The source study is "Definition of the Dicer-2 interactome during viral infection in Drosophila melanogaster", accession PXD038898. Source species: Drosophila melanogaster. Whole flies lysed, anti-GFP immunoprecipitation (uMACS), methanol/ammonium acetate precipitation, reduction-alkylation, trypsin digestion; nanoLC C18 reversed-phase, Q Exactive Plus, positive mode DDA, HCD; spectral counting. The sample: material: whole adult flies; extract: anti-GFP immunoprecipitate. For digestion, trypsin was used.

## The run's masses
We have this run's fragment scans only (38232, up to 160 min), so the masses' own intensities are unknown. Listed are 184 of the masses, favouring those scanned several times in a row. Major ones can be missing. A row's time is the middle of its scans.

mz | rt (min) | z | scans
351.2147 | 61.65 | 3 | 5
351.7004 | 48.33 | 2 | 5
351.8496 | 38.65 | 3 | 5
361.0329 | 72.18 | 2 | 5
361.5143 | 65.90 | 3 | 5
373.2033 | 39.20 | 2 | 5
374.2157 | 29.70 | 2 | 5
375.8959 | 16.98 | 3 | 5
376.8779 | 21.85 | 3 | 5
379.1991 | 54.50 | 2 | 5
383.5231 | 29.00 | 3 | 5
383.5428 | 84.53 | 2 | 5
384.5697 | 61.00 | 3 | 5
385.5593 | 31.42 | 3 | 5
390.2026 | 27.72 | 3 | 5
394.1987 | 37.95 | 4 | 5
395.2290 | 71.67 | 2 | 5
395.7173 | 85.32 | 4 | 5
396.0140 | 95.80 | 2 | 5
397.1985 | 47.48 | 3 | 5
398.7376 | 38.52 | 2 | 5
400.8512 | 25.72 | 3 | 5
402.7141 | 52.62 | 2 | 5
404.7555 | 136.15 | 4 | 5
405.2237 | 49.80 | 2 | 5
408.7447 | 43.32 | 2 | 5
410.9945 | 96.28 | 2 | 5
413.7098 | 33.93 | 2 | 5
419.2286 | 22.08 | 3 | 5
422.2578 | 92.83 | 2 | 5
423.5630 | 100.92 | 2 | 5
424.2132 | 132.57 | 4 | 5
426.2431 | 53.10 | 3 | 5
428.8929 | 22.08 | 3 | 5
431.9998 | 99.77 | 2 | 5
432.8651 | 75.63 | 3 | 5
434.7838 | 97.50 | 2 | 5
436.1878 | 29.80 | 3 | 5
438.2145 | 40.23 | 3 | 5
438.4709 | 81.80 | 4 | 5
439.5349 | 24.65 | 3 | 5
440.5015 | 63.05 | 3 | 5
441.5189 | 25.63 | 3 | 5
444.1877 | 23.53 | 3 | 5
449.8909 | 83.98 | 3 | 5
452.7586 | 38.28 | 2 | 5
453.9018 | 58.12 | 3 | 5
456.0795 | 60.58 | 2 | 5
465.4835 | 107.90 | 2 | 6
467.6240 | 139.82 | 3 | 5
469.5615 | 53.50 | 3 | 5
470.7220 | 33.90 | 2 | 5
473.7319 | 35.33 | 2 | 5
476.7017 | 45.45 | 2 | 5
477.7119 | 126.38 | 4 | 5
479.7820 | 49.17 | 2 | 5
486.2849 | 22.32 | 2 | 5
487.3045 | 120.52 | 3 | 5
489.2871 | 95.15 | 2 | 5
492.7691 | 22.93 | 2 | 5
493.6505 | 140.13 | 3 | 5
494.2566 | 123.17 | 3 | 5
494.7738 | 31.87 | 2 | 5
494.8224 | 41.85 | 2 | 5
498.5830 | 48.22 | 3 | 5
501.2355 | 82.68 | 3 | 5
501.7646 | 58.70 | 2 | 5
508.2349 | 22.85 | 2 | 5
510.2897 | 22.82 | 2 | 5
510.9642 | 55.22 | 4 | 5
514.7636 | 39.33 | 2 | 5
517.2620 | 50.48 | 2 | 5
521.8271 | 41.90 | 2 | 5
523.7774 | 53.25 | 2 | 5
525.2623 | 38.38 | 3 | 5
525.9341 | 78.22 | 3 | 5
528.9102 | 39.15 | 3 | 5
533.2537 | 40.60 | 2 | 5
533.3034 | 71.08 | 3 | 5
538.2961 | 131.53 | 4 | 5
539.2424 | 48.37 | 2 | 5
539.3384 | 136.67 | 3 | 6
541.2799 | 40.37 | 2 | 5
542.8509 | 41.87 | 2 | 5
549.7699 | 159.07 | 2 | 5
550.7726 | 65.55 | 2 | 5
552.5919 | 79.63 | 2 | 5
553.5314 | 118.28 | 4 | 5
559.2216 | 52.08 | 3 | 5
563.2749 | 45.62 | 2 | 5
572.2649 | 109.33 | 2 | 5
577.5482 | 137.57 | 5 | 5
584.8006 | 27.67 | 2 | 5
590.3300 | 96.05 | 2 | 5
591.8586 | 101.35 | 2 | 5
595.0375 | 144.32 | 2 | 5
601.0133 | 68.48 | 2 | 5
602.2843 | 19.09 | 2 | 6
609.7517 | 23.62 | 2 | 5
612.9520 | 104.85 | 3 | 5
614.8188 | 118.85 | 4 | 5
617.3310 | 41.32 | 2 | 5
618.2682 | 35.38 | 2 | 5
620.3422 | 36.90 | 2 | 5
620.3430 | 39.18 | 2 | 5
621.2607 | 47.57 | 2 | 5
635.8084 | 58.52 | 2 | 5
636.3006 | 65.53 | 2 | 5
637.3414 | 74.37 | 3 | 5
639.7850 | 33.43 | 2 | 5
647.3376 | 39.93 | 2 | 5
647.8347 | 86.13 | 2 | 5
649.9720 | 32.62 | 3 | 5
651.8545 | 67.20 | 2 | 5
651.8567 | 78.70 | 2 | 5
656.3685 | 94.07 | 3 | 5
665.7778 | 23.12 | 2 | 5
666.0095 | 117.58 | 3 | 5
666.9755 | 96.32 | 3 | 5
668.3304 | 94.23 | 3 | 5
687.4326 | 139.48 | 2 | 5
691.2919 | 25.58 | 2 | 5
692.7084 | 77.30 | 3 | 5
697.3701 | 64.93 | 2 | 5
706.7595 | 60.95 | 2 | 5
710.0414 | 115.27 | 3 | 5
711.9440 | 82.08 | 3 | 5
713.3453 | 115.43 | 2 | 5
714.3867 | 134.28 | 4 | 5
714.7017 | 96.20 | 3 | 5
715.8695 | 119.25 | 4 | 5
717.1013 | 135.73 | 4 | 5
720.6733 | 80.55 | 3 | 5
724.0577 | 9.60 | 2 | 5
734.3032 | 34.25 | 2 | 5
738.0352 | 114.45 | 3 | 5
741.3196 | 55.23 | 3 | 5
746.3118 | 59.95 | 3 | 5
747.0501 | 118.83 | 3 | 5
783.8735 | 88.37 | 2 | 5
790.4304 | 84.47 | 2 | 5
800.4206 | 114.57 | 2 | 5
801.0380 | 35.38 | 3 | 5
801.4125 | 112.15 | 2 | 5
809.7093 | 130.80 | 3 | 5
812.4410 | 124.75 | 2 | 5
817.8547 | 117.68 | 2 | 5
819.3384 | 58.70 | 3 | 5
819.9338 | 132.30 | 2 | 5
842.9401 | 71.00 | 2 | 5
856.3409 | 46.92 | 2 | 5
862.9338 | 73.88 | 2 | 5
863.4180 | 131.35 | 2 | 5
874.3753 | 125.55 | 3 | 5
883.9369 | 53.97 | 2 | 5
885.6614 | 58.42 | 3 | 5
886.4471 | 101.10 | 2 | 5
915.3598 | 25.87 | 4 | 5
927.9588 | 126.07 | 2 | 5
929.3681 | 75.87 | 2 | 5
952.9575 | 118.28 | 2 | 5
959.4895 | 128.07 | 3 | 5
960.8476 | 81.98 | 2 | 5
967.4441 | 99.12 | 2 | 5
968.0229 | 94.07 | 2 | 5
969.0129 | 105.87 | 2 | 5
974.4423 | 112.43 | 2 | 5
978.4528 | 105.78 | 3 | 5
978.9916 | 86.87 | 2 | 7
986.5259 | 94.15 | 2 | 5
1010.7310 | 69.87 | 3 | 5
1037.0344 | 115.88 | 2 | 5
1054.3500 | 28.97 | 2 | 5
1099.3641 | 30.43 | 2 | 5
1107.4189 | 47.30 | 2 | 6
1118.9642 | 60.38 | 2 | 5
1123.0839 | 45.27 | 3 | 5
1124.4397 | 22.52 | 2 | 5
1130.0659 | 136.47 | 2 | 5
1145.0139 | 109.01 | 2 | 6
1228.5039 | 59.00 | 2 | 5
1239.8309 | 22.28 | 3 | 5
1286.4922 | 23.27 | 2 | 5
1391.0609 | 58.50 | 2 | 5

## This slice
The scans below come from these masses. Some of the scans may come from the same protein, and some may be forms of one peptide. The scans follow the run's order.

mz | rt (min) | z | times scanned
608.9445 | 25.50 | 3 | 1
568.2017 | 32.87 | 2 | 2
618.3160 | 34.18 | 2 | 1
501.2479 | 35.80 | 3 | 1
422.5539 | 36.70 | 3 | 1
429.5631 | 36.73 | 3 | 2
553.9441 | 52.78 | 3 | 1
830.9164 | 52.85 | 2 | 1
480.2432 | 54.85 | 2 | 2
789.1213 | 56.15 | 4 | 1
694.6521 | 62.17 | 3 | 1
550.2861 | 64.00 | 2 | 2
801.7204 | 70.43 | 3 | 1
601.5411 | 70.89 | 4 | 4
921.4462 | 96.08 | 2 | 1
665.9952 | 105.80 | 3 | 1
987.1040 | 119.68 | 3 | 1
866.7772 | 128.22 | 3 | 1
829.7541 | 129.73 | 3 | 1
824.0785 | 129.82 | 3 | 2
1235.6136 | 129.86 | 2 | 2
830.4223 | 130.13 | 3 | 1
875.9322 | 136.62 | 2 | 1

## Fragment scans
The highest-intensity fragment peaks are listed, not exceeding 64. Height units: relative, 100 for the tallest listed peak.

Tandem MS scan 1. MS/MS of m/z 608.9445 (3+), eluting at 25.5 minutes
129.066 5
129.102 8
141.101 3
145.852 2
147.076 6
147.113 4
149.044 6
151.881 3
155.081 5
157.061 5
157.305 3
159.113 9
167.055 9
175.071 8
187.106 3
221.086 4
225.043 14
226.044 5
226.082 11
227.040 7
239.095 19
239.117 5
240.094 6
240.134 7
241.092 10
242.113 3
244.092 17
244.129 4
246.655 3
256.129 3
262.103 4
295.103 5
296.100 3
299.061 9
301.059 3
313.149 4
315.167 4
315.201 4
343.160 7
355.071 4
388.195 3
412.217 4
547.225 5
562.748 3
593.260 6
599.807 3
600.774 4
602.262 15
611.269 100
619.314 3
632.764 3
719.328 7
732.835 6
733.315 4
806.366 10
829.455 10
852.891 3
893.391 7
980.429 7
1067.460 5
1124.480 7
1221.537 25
Possible sequences:
1) SSSVSGVPGSSSSSSSSSHK - 0.99
Fragment matches: 147.11 = y1; 719.33 = y7; 806.37 = y8; 893.39 = y9; 980.43 = y10; 1067.46 = y11; 1124.48 = y12; 562.75 = y12²⁺; 1221.54 = y13; 611.27 = y13²⁺; 732.84 = y16²⁺; 175.07 = b2; 262.10 = b3; 129.10 = y1-H2O; 602.26 = y13-H2O²⁺; 157.06 = b2-H2O; 244.09 = b3-H2O; 343.16 = b4-H2O; 147.08 = a2; 155.08 = internal PG; 159.11 = internal SV-CO; 187.11 = internal SV; 242.11 = internal PGS; 244.13 = internal VSG

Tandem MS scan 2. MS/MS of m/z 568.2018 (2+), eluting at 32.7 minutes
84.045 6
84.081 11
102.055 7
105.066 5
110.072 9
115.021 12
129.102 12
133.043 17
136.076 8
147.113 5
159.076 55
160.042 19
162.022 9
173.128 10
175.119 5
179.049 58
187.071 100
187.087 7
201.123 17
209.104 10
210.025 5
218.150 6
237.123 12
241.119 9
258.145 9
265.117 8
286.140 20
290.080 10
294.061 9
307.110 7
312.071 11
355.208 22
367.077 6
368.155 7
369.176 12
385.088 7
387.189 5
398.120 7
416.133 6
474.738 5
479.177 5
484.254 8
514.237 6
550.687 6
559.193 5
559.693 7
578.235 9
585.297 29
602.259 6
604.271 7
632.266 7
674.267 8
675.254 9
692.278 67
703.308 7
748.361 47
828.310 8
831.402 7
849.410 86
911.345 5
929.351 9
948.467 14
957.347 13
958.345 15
Possible sequences: not identified
Seems to contain ions of: DAVTYTEHAK/2 at m/z 567.77, with 147.11 = y1; 187.07 = b2; 218.15 = y2; 286.14 = b3; 355.21 = y3; 387.19 = b4; 484.25 = y4; 585.30 = y5; 748.36 = y6; 849.41 = y7

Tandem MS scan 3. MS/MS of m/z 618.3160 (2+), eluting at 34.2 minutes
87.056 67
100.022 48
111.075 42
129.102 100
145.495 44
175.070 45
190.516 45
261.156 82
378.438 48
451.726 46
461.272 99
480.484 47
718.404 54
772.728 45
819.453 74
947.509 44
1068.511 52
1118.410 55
Possible sequences:
1) SSNQTTGVSINK - 0.99
Fragment matches: 261.16 = y2; 461.27 = y4; 718.40 = y7; 819.45 = y8; 947.51 = y9; 175.07 = b2; 129.10 = y1-H2O; 87.06 = imm(N)

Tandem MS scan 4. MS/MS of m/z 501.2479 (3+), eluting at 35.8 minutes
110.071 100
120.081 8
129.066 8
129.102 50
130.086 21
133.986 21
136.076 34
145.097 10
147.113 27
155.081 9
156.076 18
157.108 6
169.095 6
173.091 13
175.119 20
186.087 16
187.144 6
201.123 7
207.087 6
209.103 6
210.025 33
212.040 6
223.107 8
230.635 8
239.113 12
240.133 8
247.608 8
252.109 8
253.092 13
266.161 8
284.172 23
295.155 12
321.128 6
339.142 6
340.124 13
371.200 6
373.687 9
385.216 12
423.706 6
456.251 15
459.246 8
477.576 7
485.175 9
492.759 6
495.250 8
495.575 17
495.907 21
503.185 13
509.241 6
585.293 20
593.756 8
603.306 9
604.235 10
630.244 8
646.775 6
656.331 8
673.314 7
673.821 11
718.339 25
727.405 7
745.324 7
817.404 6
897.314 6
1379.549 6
Possible sequences:
1) RLEQEQEERER - 0.75
2) something unlisted - 0.25
Fragment matches: 175.12 = y1; 230.64 = y3²⁺; 295.16 = y4²⁺; 718.34 = y5; 423.71 = y6²⁺; 673.31 = y10²⁺; 656.33 = b5; 157.11 = y1-H2O; 495.25 = precursor-H2O³⁺; 495.58 = precursor-NH3³⁺; 495.91 = precursor-NH3³⁺+i; 673.82 = y10²⁺+i

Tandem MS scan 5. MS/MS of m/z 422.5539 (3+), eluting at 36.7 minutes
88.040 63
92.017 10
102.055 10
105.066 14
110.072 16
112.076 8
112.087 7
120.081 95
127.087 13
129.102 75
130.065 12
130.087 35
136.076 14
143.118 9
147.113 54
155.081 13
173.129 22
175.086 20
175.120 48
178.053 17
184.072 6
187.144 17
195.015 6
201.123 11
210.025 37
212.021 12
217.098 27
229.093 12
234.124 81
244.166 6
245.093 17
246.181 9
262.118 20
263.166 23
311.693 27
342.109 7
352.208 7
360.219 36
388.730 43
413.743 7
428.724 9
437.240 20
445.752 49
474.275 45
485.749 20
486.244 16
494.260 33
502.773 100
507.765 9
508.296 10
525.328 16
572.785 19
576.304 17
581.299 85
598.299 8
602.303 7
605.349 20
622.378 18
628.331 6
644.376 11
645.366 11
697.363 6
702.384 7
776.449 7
Possible sequences:
1) NFNNGPPPPRR - 0.99
Fragment matches: 175.12 = y1; 525.33 = y4; 263.17 = y4²⁺; 622.38 = y5; 311.69 = y5²⁺; 360.22 = y6²⁺; 776.45 = y7; 388.73 = y7²⁺; 445.75 = y8²⁺; 502.77 = y9²⁺; 576.30 = y10²⁺; 262.12 = b2; 508.30 = y4-NH3; 605.35 = y5-NH3; 437.24 = y8-NH3²⁺; 494.26 = y9-NH3²⁺; 245.09 = b2-NH3; 234.12 = a2; 127.09 = internal GP-CO; 155.08 = internal GP; 229.09 = internal NN; 112.09 = imm(R-NH3); 120.08 = imm(F)

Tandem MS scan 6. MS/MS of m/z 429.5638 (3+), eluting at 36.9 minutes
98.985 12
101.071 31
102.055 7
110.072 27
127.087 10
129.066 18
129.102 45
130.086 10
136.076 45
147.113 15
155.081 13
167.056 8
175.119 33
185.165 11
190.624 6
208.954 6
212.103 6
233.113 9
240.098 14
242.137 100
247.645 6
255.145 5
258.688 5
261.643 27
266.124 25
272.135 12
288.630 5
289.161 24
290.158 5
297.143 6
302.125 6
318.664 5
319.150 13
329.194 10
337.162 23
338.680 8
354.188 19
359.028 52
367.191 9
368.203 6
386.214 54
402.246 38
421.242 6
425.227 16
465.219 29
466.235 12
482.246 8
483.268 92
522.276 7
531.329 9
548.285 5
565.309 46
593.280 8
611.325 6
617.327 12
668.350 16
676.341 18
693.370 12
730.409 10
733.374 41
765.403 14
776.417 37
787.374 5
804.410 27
Possible sequences:
1) GGPRGPPGGAPGGPR - 0.99
Fragment matches: 175.12 = y1; 329.19 = y3; 386.21 = y4; 483.27 = y5; 242.14 = y5²⁺; 611.33 = y7; 668.35 = y8; 765.40 = y9; 212.10 = b3; 368.20 = b4; 425.23 = b5; 522.28 = b6; 261.64 = b6²⁺; 338.68 = b8²⁺; 733.37 = b9; 367.19 = b9²⁺; 804.41 = b10; 255.15 = y2-NH3; 776.42 = a10; 101.07 = internal GA-CO; 127.09 = internal GP-CO; 129.07 = internal GA; 155.08 = internal GP
Further peaks fit a co-eluting peptide: HQAQQQYLNR/3 at m/z 429.22, with 266.12 = b2; 289.16 = y2; 337.16 = b3; 402.25 = y3; 465.22 = b4; 565.31 = y4; 593.28 = b5; 693.37 = y5

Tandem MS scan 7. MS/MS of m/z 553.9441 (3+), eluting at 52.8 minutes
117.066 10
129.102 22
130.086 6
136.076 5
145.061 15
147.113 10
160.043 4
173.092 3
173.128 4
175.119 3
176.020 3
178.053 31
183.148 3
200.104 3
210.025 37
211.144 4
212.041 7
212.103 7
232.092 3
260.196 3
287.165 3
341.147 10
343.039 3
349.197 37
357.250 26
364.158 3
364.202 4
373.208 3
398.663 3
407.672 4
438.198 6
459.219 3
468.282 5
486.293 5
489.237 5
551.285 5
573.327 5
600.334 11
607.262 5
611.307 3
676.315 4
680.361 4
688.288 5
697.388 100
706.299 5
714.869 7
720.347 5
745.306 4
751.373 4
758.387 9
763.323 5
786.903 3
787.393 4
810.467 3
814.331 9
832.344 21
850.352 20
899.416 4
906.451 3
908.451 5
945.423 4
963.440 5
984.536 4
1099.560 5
Possible sequences:
1) SGSGGSKDSSLPNEPLK - 0.99
Fragment matches: 147.11 = y1; 260.20 = y2; 357.25 = y3; 486.29 = y4; 600.33 = y5; 697.39 = y6; 349.20 = y6²⁺; 810.47 = y7; 984.54 = y9; 1099.56 = y10; 714.87 = y14²⁺; 758.39 = y15²⁺; 786.90 = y16²⁺; 145.06 = b2; 232.09 = b3; 763.32 = b9; 850.35 = b10; 963.44 = b11; 129.10 = y1-H2O; 130.09 = y1-NH3; 468.28 = y4-H2O; 680.36 = y6-NH3; 745.31 = b9-H2O; 832.34 = b10-H2O; 945.42 = b11-H2O; 117.07 = a2; 183.15 = internal LP-CO; 211.14 = internal LP; 212.10 = internal PN; 341.15 = internal PNE; 438.20 = internal PNEP; 551.29 = internal PNEPL

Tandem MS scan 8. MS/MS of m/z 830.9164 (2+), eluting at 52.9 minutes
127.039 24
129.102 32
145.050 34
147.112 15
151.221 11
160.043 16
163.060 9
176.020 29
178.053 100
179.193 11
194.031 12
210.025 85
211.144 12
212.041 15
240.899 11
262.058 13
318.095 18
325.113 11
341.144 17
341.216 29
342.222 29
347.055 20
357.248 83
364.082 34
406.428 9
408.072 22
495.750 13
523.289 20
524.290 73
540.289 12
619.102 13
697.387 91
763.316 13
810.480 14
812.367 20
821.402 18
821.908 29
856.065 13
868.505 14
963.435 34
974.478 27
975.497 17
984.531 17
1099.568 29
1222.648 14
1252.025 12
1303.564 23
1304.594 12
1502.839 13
Possible sequences:
1) SGSGGSKDSSLPNEPLK via the M+1 peak - 0.90
Fragment matches: 147.11 = y1; 357.25 = y3; 697.39 = y6; 810.48 = y7; 984.53 = y9; 1099.57 = y10; 763.32 = b9; 963.44 = b11; 1303.56 = b14; 129.10 = y1-H2O; 821.40 = precursor-H2O²⁺; 341.14 = internal PNE; 821.91 = precursor-H2O²⁺+i

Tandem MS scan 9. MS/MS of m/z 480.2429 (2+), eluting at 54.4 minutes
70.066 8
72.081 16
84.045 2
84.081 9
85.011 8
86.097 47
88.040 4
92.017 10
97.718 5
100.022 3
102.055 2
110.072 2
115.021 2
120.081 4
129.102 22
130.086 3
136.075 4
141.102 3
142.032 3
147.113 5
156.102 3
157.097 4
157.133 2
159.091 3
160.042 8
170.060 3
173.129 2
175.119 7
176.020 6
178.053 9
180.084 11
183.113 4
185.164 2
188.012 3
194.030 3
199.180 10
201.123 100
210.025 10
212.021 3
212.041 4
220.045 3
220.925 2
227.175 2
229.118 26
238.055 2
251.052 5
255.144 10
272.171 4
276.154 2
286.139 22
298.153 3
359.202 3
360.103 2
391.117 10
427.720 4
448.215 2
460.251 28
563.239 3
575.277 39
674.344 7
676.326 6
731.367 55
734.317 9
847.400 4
Possible sequences:
1) DLGVDTSPR - 0.99
Fragment matches: 175.12 = y1; 272.17 = y2; 359.20 = y3; 460.25 = y4; 575.28 = y5; 674.34 = y6; 731.37 = y7; 229.12 = b2; 286.14 = b3; 255.14 = y2-NH3; 88.04 = a1; 201.12 = a2; 129.10 = internal GV-CO; 157.10 = internal GV; 70.07 = imm(P); 72.08 = imm(V); 86.10 = imm(L/I)

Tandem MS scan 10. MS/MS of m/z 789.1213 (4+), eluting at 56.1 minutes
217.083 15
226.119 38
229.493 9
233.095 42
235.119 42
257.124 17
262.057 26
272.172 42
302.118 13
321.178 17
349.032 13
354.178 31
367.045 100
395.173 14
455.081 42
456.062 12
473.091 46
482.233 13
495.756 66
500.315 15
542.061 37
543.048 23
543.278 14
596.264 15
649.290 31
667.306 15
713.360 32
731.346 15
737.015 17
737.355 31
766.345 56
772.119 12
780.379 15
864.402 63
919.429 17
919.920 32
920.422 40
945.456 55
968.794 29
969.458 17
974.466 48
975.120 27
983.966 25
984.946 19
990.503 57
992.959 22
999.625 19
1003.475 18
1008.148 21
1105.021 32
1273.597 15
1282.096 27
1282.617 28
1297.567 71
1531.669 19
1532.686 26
Possible sequences:
1) MTSGSKPQQPQQQPVPHPSASNSSASGMSSK - 0.90
Fragment matches: 321.18 = y3; 596.26 = y6; 667.31 = y7; 1297.57 = y14; 649.29 = y14²⁺; 1531.67 = y16; 766.35 = y16²⁺; 864.40 = y18²⁺; 1105.02 = y22²⁺; 737.02 = y22³⁺; 974.47 = y29³⁺; 1008.15 = y30³⁺; 233.10 = b2; 945.46 = b9; 919.43 = y19-H2O²⁺; 919.92 = y19-NH3²⁺; 302.12 = b3-H2O; 354.18 = internal PQQ; 482.23 = internal QQPQ; 737.36 = y22³⁺+i; 920.42 = y19-NH3²⁺+i

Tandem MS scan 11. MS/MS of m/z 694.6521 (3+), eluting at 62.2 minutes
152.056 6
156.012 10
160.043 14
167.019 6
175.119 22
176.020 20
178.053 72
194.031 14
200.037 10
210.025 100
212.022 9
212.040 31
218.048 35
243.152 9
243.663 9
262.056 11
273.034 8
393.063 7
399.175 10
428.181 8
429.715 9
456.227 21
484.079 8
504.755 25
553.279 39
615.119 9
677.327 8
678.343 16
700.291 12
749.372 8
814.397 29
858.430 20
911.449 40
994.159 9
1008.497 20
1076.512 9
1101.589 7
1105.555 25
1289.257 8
Possible sequences:
1) GGYPGASN[Deamidated]GSQPPPPAGYGGHR - 0.55
2) something unlisted - 0.45
Fragment matches: 175.12 = y1; 814.40 = y8; 911.45 = y9; 456.23 = y9²⁺; 1008.50 = y10; 504.76 = y10²⁺; 1105.56 = y11; 553.28 = y11²⁺; 428.18 = internal PGASN[Deamidated]

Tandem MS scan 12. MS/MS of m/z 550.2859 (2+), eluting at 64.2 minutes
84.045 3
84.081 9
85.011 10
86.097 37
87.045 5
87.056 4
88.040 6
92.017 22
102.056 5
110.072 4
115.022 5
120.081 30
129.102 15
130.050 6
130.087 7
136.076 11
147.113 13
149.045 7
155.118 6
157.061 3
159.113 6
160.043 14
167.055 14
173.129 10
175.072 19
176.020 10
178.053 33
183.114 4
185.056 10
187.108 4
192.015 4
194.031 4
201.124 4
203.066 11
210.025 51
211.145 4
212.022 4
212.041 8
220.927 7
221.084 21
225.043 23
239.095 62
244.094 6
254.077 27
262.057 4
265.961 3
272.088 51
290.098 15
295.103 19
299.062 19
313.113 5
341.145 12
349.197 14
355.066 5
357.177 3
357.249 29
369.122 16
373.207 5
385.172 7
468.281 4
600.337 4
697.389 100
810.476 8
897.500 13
Compared with scan 7, the neutral mass is about 560.25 Da lighter. Shared peaks include that scan's y1, y3, y5, y6, y6²⁺ and y7. Shifted by that mass: that scan's b9 to 203.07 (b2 here), b10 to 290.10 (b3 here).
Possible sequences:
1) DSSLPNEPLK - 0.99
Fragment matches: 147.11 = y1; 357.25 = y3; 600.34 = y5; 697.39 = y6; 349.20 = y6²⁺; 810.48 = y7; 897.50 = y8; 203.07 = b2; 290.10 = b3; 129.10 = y1-H2O; 130.09 = y1-NH3; 468.28 = y4-H2O; 185.06 = b2-H2O; 272.09 = b3-H2O; 385.17 = b4-H2O; 88.04 = a1; 175.07 = a2; 341.15 = internal PNE; 84.05 = imm(E-H2O); 84.08 = imm(K-NH3); 86.10 = imm(L/I); 87.06 = imm(N); 102.06 = imm(E)

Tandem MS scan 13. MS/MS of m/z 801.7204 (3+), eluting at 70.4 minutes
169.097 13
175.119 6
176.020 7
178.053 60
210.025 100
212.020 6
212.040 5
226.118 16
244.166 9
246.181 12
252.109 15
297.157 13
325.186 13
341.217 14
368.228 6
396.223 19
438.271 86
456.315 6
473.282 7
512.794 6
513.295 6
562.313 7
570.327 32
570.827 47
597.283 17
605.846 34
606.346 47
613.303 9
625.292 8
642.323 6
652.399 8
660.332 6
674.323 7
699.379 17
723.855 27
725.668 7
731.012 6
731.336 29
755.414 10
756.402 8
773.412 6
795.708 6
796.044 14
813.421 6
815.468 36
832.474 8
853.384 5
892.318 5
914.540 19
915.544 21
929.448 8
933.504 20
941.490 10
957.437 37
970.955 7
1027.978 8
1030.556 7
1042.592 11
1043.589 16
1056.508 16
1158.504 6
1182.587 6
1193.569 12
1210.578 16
Possible sequences:
1) RGLGGGDGSAEPGVHDQNPEGLQR - 0.90
Fragment matches: 175.12 = y1; 473.28 = y4; 699.38 = y6; 813.42 = y7; 941.49 = y8; 1056.51 = y9; 1193.57 = y10; 597.28 = y10²⁺; 723.86 = y13²⁺; 613.30 = b7; 957.44 = b11; 1210.58 = b14; 674.32 = b15²⁺; 929.45 = a11; 1182.59 = a14; 795.71 = precursor-H2O³⁺; 796.04 = precursor-NH3³⁺

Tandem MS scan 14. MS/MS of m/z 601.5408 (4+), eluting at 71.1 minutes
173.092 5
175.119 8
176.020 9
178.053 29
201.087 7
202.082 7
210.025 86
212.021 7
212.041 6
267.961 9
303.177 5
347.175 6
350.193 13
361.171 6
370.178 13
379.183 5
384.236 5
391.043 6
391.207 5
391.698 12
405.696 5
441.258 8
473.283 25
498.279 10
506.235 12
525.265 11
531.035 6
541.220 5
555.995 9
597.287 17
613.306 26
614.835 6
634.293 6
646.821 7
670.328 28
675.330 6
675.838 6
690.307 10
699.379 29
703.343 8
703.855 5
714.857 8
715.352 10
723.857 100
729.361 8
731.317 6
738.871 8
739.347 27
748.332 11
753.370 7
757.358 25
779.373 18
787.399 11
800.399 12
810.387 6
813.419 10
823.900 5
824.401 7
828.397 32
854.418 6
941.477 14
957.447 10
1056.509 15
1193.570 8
Same neutral mass as scan 13, in a different charge state. The peaks in common include scan 13's y4, y6, y7, y8, y9, y10, y10²⁺ and y13²⁺.
Possible sequences:
1) RGLGGGDGSAEPGVHDQNPEGLQR - 0.99
Fragment matches: 175.12 = y1; 303.18 = y2; 473.28 = y4; 699.38 = y6; 350.19 = y6²⁺; 813.42 = y7; 941.48 = y8; 1056.51 = y9; 1193.57 = y10; 597.29 = y10²⁺; 646.82 = y11²⁺; 675.33 = y12²⁺; 723.86 = y13²⁺; 823.90 = y15²⁺; 384.24 = b4; 441.26 = b5; 498.28 = b6; 613.31 = b7; 670.33 = b8; 757.36 = b9; 379.18 = b9²⁺; 828.40 = b10; 957.45 = b11; 714.86 = y13-H2O²⁺; 715.35 = y13-NH3²⁺; 779.37 = y14-H2O²⁺; 739.35 = b9-H2O; 370.18 = b9-H2O²⁺; 810.39 = b10-H2O; 405.70 = b10-H2O²⁺; 729.36 = a9; 800.40 = a10; 173.09 = internal AE-CO; 201.09 = internal AE; 391.21 = internal PGVH; 506.24 = internal PGVHD; 525.27 = internal PEGLQ; 634.29 = internal PGVHDQ; 824.40 = y15²⁺+i

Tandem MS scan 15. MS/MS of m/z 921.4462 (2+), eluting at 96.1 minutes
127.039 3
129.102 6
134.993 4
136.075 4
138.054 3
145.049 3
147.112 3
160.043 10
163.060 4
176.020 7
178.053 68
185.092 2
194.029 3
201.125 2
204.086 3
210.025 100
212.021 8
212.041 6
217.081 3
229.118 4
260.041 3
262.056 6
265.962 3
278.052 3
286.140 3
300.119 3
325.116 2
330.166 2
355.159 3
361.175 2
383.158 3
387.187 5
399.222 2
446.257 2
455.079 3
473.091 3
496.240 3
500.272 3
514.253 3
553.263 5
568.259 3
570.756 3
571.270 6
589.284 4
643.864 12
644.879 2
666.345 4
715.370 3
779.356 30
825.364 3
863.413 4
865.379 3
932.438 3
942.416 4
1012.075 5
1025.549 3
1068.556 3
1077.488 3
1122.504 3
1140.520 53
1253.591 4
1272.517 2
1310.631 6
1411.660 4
Possible sequences:
1) LDTTTGLPTYPNYEEK - 0.99
Fragment matches: 147.11 = y1; 568.26 = y4; 779.36 = y6; 942.42 = y7; 1140.52 = y9; 570.76 = y9²⁺; 1253.59 = y10; 1310.63 = y11; 1411.66 = y12; 229.12 = b2; 330.17 = b3; 589.28 = b6; 129.10 = y1-H2O; 387.19 = y3-H2O; 1122.50 = y9-H2O; 514.25 = b5-H2O; 571.27 = b6-H2O; 201.13 = a2; 136.08 = imm(Y)

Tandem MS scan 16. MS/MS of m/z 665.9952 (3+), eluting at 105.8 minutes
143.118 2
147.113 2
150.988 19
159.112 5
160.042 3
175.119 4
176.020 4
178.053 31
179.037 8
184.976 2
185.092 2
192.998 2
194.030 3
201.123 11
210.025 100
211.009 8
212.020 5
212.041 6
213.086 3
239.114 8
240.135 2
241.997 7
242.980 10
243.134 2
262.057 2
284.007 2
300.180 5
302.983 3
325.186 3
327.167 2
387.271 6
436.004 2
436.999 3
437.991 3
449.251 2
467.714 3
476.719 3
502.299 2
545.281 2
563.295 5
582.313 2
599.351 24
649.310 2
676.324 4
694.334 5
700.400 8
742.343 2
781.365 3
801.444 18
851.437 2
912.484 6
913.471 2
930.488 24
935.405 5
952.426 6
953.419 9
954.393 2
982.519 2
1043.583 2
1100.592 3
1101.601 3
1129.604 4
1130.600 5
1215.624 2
Possible sequences:
1) HTPLNMSN[Deamidated]GIETTPDLVR - 0.98
Fragment matches: 175.12 = y1; 387.27 = y3; 502.30 = y4; 599.35 = y5; 300.18 = y5²⁺; 700.40 = y6; 801.44 = y7; 930.49 = y8; 1100.59 = y10; 1215.62 = y11; 239.11 = b2; 449.25 = b4; 563.30 = b5; 694.33 = b6; 781.37 = b7; 953.42 = b9; 912.48 = y8-H2O; 913.47 = y8-NH3; 545.28 = b5-H2O; 676.32 = b6-H2O; 935.41 = b9-H2O; 325.19 = internal PLN; 1101.60 = y10+i

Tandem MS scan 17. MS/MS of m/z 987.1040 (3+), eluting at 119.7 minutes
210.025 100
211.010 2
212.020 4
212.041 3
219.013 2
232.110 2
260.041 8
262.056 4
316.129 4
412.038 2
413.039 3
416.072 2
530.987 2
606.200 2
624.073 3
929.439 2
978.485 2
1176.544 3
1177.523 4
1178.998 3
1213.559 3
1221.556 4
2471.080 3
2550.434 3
Possible sequences: not identified

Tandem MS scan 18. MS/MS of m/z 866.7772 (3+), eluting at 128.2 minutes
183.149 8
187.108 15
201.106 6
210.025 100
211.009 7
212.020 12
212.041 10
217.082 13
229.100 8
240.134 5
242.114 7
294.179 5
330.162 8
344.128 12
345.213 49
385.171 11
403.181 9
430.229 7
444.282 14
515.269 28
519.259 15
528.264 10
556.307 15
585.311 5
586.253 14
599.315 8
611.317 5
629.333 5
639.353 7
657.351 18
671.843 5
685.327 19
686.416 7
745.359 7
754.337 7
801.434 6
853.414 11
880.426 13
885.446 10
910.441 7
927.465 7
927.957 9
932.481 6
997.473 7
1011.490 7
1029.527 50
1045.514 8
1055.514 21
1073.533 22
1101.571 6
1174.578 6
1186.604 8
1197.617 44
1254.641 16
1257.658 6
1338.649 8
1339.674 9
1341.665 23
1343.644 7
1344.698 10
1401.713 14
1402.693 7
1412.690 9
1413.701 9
Possible sequences:
1) KEQGITPMTSLASGPAPMDLEVPTK - 0.99
Fragment matches: 345.21 = y3; 444.28 = y4; 686.42 = y6; 801.43 = y7; 932.48 = y8; 1029.53 = y9; 515.27 = y9²⁺; 1197.62 = y11; 599.32 = y11²⁺; 1254.64 = y12; 1341.67 = y13; 1412.69 = y14; 556.31 = b5; 657.35 = b6; 885.45 = b8; 1073.53 = b10; 1186.60 = b11; 1257.66 = b12; 629.33 = b12²⁺; 1344.70 = b13; 1401.71 = b14; 240.13 = b2-H2O; 639.35 = b6-H2O; 1055.51 = b10-H2O; 528.26 = b10-H2O²⁺; 201.11 = internal PM-CO; 229.10 = internal PM; 242.11 = internal SGP; 344.13 = internal PMD; 586.25 = internal PMDLE; 685.33 = internal PMDLEV; 1413.70 = y14+i

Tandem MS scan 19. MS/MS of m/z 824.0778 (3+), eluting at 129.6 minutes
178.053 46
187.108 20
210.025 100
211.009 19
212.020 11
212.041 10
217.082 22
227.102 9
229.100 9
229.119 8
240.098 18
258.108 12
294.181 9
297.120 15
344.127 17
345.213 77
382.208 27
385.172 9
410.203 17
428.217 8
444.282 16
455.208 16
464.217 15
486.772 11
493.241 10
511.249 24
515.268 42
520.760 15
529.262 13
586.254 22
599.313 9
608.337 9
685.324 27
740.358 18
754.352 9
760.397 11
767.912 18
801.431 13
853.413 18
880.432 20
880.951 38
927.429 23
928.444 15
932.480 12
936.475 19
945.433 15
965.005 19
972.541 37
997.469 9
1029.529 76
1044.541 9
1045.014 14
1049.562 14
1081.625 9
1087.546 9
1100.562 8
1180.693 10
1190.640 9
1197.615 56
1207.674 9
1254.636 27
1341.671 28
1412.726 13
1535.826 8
Against scan 18, the neutral mass is about 128.10 Da lighter. Recurring here: scan 18's y7, y8, y9, y9²⁺, y11, y11²⁺, y12 and y13. Moved by the same mass: that scan's b5 to 428.22 (b4 here), b6 to 529.26 (b5 here), b10 to 945.43 (b9 here).
Possible sequences:
1) EQGITPMTSLASGPAPMDLEVPTK - 0.99
Fragment matches: 345.21 = y3; 444.28 = y4; 801.43 = y7; 932.48 = y8; 1029.53 = y9; 515.27 = y9²⁺; 1100.56 = y10; 1197.62 = y11; 599.31 = y11²⁺; 1254.64 = y12; 1341.67 = y13; 258.11 = b2; 428.22 = b4; 529.26 = b5; 945.43 = b9; 240.10 = b2-H2O; 297.12 = b3-H2O; 410.20 = b4-H2O; 511.25 = b5-H2O; 927.43 = b9-H2O; 229.10 = internal PM; 229.12 = internal DL; 344.13 = internal PMD; 586.25 = internal PMDLE; 685.32 = internal PMDLEV

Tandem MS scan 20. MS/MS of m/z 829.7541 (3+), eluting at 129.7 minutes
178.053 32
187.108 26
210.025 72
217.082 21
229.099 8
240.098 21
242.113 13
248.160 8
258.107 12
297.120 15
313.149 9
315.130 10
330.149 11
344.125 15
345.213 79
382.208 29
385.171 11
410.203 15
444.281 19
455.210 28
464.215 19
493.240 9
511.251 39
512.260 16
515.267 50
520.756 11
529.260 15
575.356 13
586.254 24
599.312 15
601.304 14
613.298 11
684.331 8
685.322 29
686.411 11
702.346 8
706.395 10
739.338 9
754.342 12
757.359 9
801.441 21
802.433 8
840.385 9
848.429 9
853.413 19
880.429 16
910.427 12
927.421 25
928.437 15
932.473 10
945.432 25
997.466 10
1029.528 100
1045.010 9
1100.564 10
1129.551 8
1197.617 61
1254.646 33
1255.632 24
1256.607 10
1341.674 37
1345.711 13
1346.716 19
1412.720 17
Possible sequences:
1) EQGITPM[Oxidation]TSLASGPAPMDLEVPTK via the M+1 peak - 0.80
2) EQGITP[Oxidation]MTSLASGPAPMDLEVPTK via the M+1 peak - 0.10
The fragments leave the site open.
Fragment matches under the best match: 248.16 = y2; 345.21 = y3; 444.28 = y4; 686.41 = y6; 801.44 = y7; 932.47 = y8; 1029.53 = y9; 515.27 = y9²⁺; 1100.56 = y10; 1197.62 = y11; 599.31 = y11²⁺; 1254.65 = y12; 1341.67 = y13; 258.11 = b2; 315.13 = b3; 529.26 = b5; 848.43 = y17-H2O²⁺; 240.10 = b2-H2O; 297.12 = b3-H2O; 410.20 = b4-H2O; 511.25 = b5-H2O; 229.10 = internal PM; 242.11 = internal SGP; 313.15 = internal ASGP; 344.13 = internal PMD; 586.25 = internal PMDLE; 685.32 = internal PMDLEV

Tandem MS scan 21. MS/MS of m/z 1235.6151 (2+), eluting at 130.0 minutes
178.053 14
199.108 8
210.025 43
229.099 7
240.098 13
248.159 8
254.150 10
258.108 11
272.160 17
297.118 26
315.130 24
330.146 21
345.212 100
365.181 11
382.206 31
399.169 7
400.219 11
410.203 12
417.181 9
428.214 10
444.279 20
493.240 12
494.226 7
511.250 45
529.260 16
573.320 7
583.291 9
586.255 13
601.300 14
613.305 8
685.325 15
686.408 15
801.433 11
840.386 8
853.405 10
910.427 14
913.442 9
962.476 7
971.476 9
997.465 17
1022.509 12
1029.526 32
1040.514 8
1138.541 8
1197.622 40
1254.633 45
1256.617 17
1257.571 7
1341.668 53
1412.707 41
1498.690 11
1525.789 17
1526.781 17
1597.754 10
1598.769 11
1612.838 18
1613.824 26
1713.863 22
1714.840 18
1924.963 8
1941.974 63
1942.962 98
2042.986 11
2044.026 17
The same neutral mass as scan 19, at another charge and at about the same time. Shared peaks include that scan's b5, y3, y4, y7, y9, y11, y12 and y13.
Possible sequences:
1) EQGITPMTSLASGPAPMDLEVPTK - 0.99
Fragment matches: 248.16 = y2; 345.21 = y3; 444.28 = y4; 573.32 = y5; 686.41 = y6; 801.43 = y7; 1029.53 = y9; 1197.62 = y11; 1254.63 = y12; 1341.67 = y13; 1412.71 = y14; 1525.79 = y15; 1612.84 = y16; 1713.86 = y17; 1941.97 = y19; 971.48 = y19²⁺; 2042.99 = y20; 258.11 = b2; 315.13 = b3; 428.21 = b4; 529.26 = b5; 1924.96 = y19-NH3; 962.48 = y19-H2O²⁺; 240.10 = b2-H2O; 297.12 = b3-H2O; 410.20 = b4-H2O; 511.25 = b5-H2O; 840.39 = b8-H2O; 1040.51 = b10-H2O; 400.22 = a4; 199.11 = internal TP; 229.10 = internal PM; 254.15 = internal GIT-H2O; 272.16 = internal GIT; 330.15 = internal TPM; 417.18 = internal PMTS; 586.26 = internal PMDLE; 601.30 = internal PMTSLA; 685.33 = internal PMDLEV; 1526.78 = y15+i; 1942.96 = y19+i

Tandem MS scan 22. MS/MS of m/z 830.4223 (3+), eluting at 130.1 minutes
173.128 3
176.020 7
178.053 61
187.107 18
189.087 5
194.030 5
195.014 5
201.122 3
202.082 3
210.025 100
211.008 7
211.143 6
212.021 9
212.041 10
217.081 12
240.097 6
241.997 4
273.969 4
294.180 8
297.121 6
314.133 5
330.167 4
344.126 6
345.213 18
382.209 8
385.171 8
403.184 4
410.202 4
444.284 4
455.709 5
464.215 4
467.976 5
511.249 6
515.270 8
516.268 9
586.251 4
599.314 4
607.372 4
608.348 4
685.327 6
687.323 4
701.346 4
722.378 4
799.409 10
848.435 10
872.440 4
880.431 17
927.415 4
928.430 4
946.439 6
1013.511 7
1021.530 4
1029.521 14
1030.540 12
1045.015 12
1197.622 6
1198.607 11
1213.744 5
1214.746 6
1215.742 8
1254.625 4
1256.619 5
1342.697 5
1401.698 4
Possible sequences:
1) EQGITPM[Oxidation]TSLASGPAPMDLEVPTK via the M+3 peak - 0.55
2) EQGITP[Oxidation]MTSLASGPAPMDLEVPTK via the M+3 peak - 0.05
3) something unlisted - 0.40
The fragments leave the site open.
Fragment matches under the best match: 345.21 = y3; 444.28 = y4; 1029.52 = y9; 515.27 = y9²⁺; 1197.62 = y11; 599.31 = y11²⁺; 848.44 = y17-H2O²⁺; 240.10 = b2-H2O; 297.12 = b3-H2O; 410.20 = b4-H2O; 511.25 = b5-H2O

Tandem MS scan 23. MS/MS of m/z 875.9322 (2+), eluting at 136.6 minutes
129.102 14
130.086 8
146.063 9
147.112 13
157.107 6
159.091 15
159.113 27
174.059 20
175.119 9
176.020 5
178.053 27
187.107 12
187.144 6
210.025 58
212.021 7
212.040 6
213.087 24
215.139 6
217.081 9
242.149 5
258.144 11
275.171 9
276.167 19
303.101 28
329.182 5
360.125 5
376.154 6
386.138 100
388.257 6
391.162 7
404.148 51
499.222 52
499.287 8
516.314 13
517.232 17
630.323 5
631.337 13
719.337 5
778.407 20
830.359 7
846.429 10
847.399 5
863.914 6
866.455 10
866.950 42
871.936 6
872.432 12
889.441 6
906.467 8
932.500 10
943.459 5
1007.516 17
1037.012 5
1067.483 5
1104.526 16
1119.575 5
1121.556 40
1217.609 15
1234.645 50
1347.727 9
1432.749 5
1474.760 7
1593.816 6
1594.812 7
Possible sequences:
1) [Acetyl]-METILNTQFDQLQK - 0.90
Fragment matches: 147.11 = y1; 275.17 = y2; 388.26 = y3; 516.31 = y4; 631.34 = y5; 778.41 = y6; 906.47 = y7; 1007.52 = y8; 1121.56 = y9; 1234.65 = y10; 1347.73 = y11; 174.06 = b1; 303.10 = b2; 404.15 = b3; 517.23 = b4; 630.32 = b5; 129.10 = y1-H2O; 130.09 = y1-NH3; 258.14 = y2-NH3; 499.29 = y4-NH3; 889.44 = y7-NH3; 1104.53 = y9-NH3; 1217.61 = y10-NH3; 386.14 = b3-H2O; 499.22 = b4-H2O; 146.06 = a1; 376.15 = a3; 187.14 = internal TI-CO; 215.14 = internal TI; 242.15 = internal QL; 329.18 = internal LNT; 391.16 = internal QFD

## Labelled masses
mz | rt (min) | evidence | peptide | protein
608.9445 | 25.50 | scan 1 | SSSVSGVPGSSSSSSSSSHK | CycT
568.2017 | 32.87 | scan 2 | not assigned | -
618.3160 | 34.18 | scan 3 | SSNQTTGVSINK | eIF3a
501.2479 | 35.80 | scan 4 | RLEQEQEERER (uncertain) | eIF3a, if the peptide is right
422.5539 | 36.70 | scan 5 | NFNNGPPPPRR | yps
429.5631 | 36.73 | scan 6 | GGPRGPPGGAPGGPR | yps
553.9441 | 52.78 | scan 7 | SGSGGSKDSSLPNEPLK | CycT
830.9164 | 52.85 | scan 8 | SGSGGSKDSSLPNEPLK via the M+1 peak | CycT
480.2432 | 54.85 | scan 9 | DLGVDTSPR | Etfb
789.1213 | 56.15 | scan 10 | MTSGSKPQQPQQQPVPHPSASNSSASGMSSK | CycT
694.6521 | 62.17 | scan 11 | GGYPGASN[Deamidated]GSQPPPPAGYGGHR (uncertain) | CycT, if the peptide is right
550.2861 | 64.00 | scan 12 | DSSLPNEPLK | CycT
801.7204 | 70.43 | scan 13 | RGLGGGDGSAEPGVHDQNPEGLQR | yps
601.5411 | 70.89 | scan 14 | RGLGGGDGSAEPGVHDQNPEGLQR | yps
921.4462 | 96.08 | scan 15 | LDTTTGLPTYPNYEEK | CycT
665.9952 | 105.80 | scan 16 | HTPLNMSN[Deamidated]GIETTPDLVR | CycT
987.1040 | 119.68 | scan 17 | not assigned | -
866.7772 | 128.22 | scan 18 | KEQGITPMTSLASGPAPMDLEVPTK | CycT
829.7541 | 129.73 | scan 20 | EQGITPM[Oxidation]TSLASGPAPMDLEVPTK via the M+1 peak (site uncertain) | CycT
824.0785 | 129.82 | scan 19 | EQGITPMTSLASGPAPMDLEVPTK | CycT
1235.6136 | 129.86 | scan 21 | EQGITPMTSLASGPAPMDLEVPTK | CycT
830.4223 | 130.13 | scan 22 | EQGITPM[Oxidation]TSLASGPAPMDLEVPTK via the M+3 peak (uncertain) | CycT, if the peptide is right
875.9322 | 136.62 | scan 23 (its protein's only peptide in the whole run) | [Acetyl]-METILNTQFDQLQK | thoc5 (rests on one peptide)

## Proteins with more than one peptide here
- Scans 1, 7, 8, 10, 12, 15, 16, 18, 19, 20 and 21: 8 peptides of Cyclin-T (CycT, O96433). These scans cover residues 373-392, 483-513, 757-790, 833-857 and 908-924 of its 1097 residues. Scans 11 and 22 may belong here too.
- Scans 5, 6, 13 and 14: 3 peptides of LD37574p (yps, Q95RE4). These scans cover residues 216-230, 242-265 and 289-299 of its 352 residues.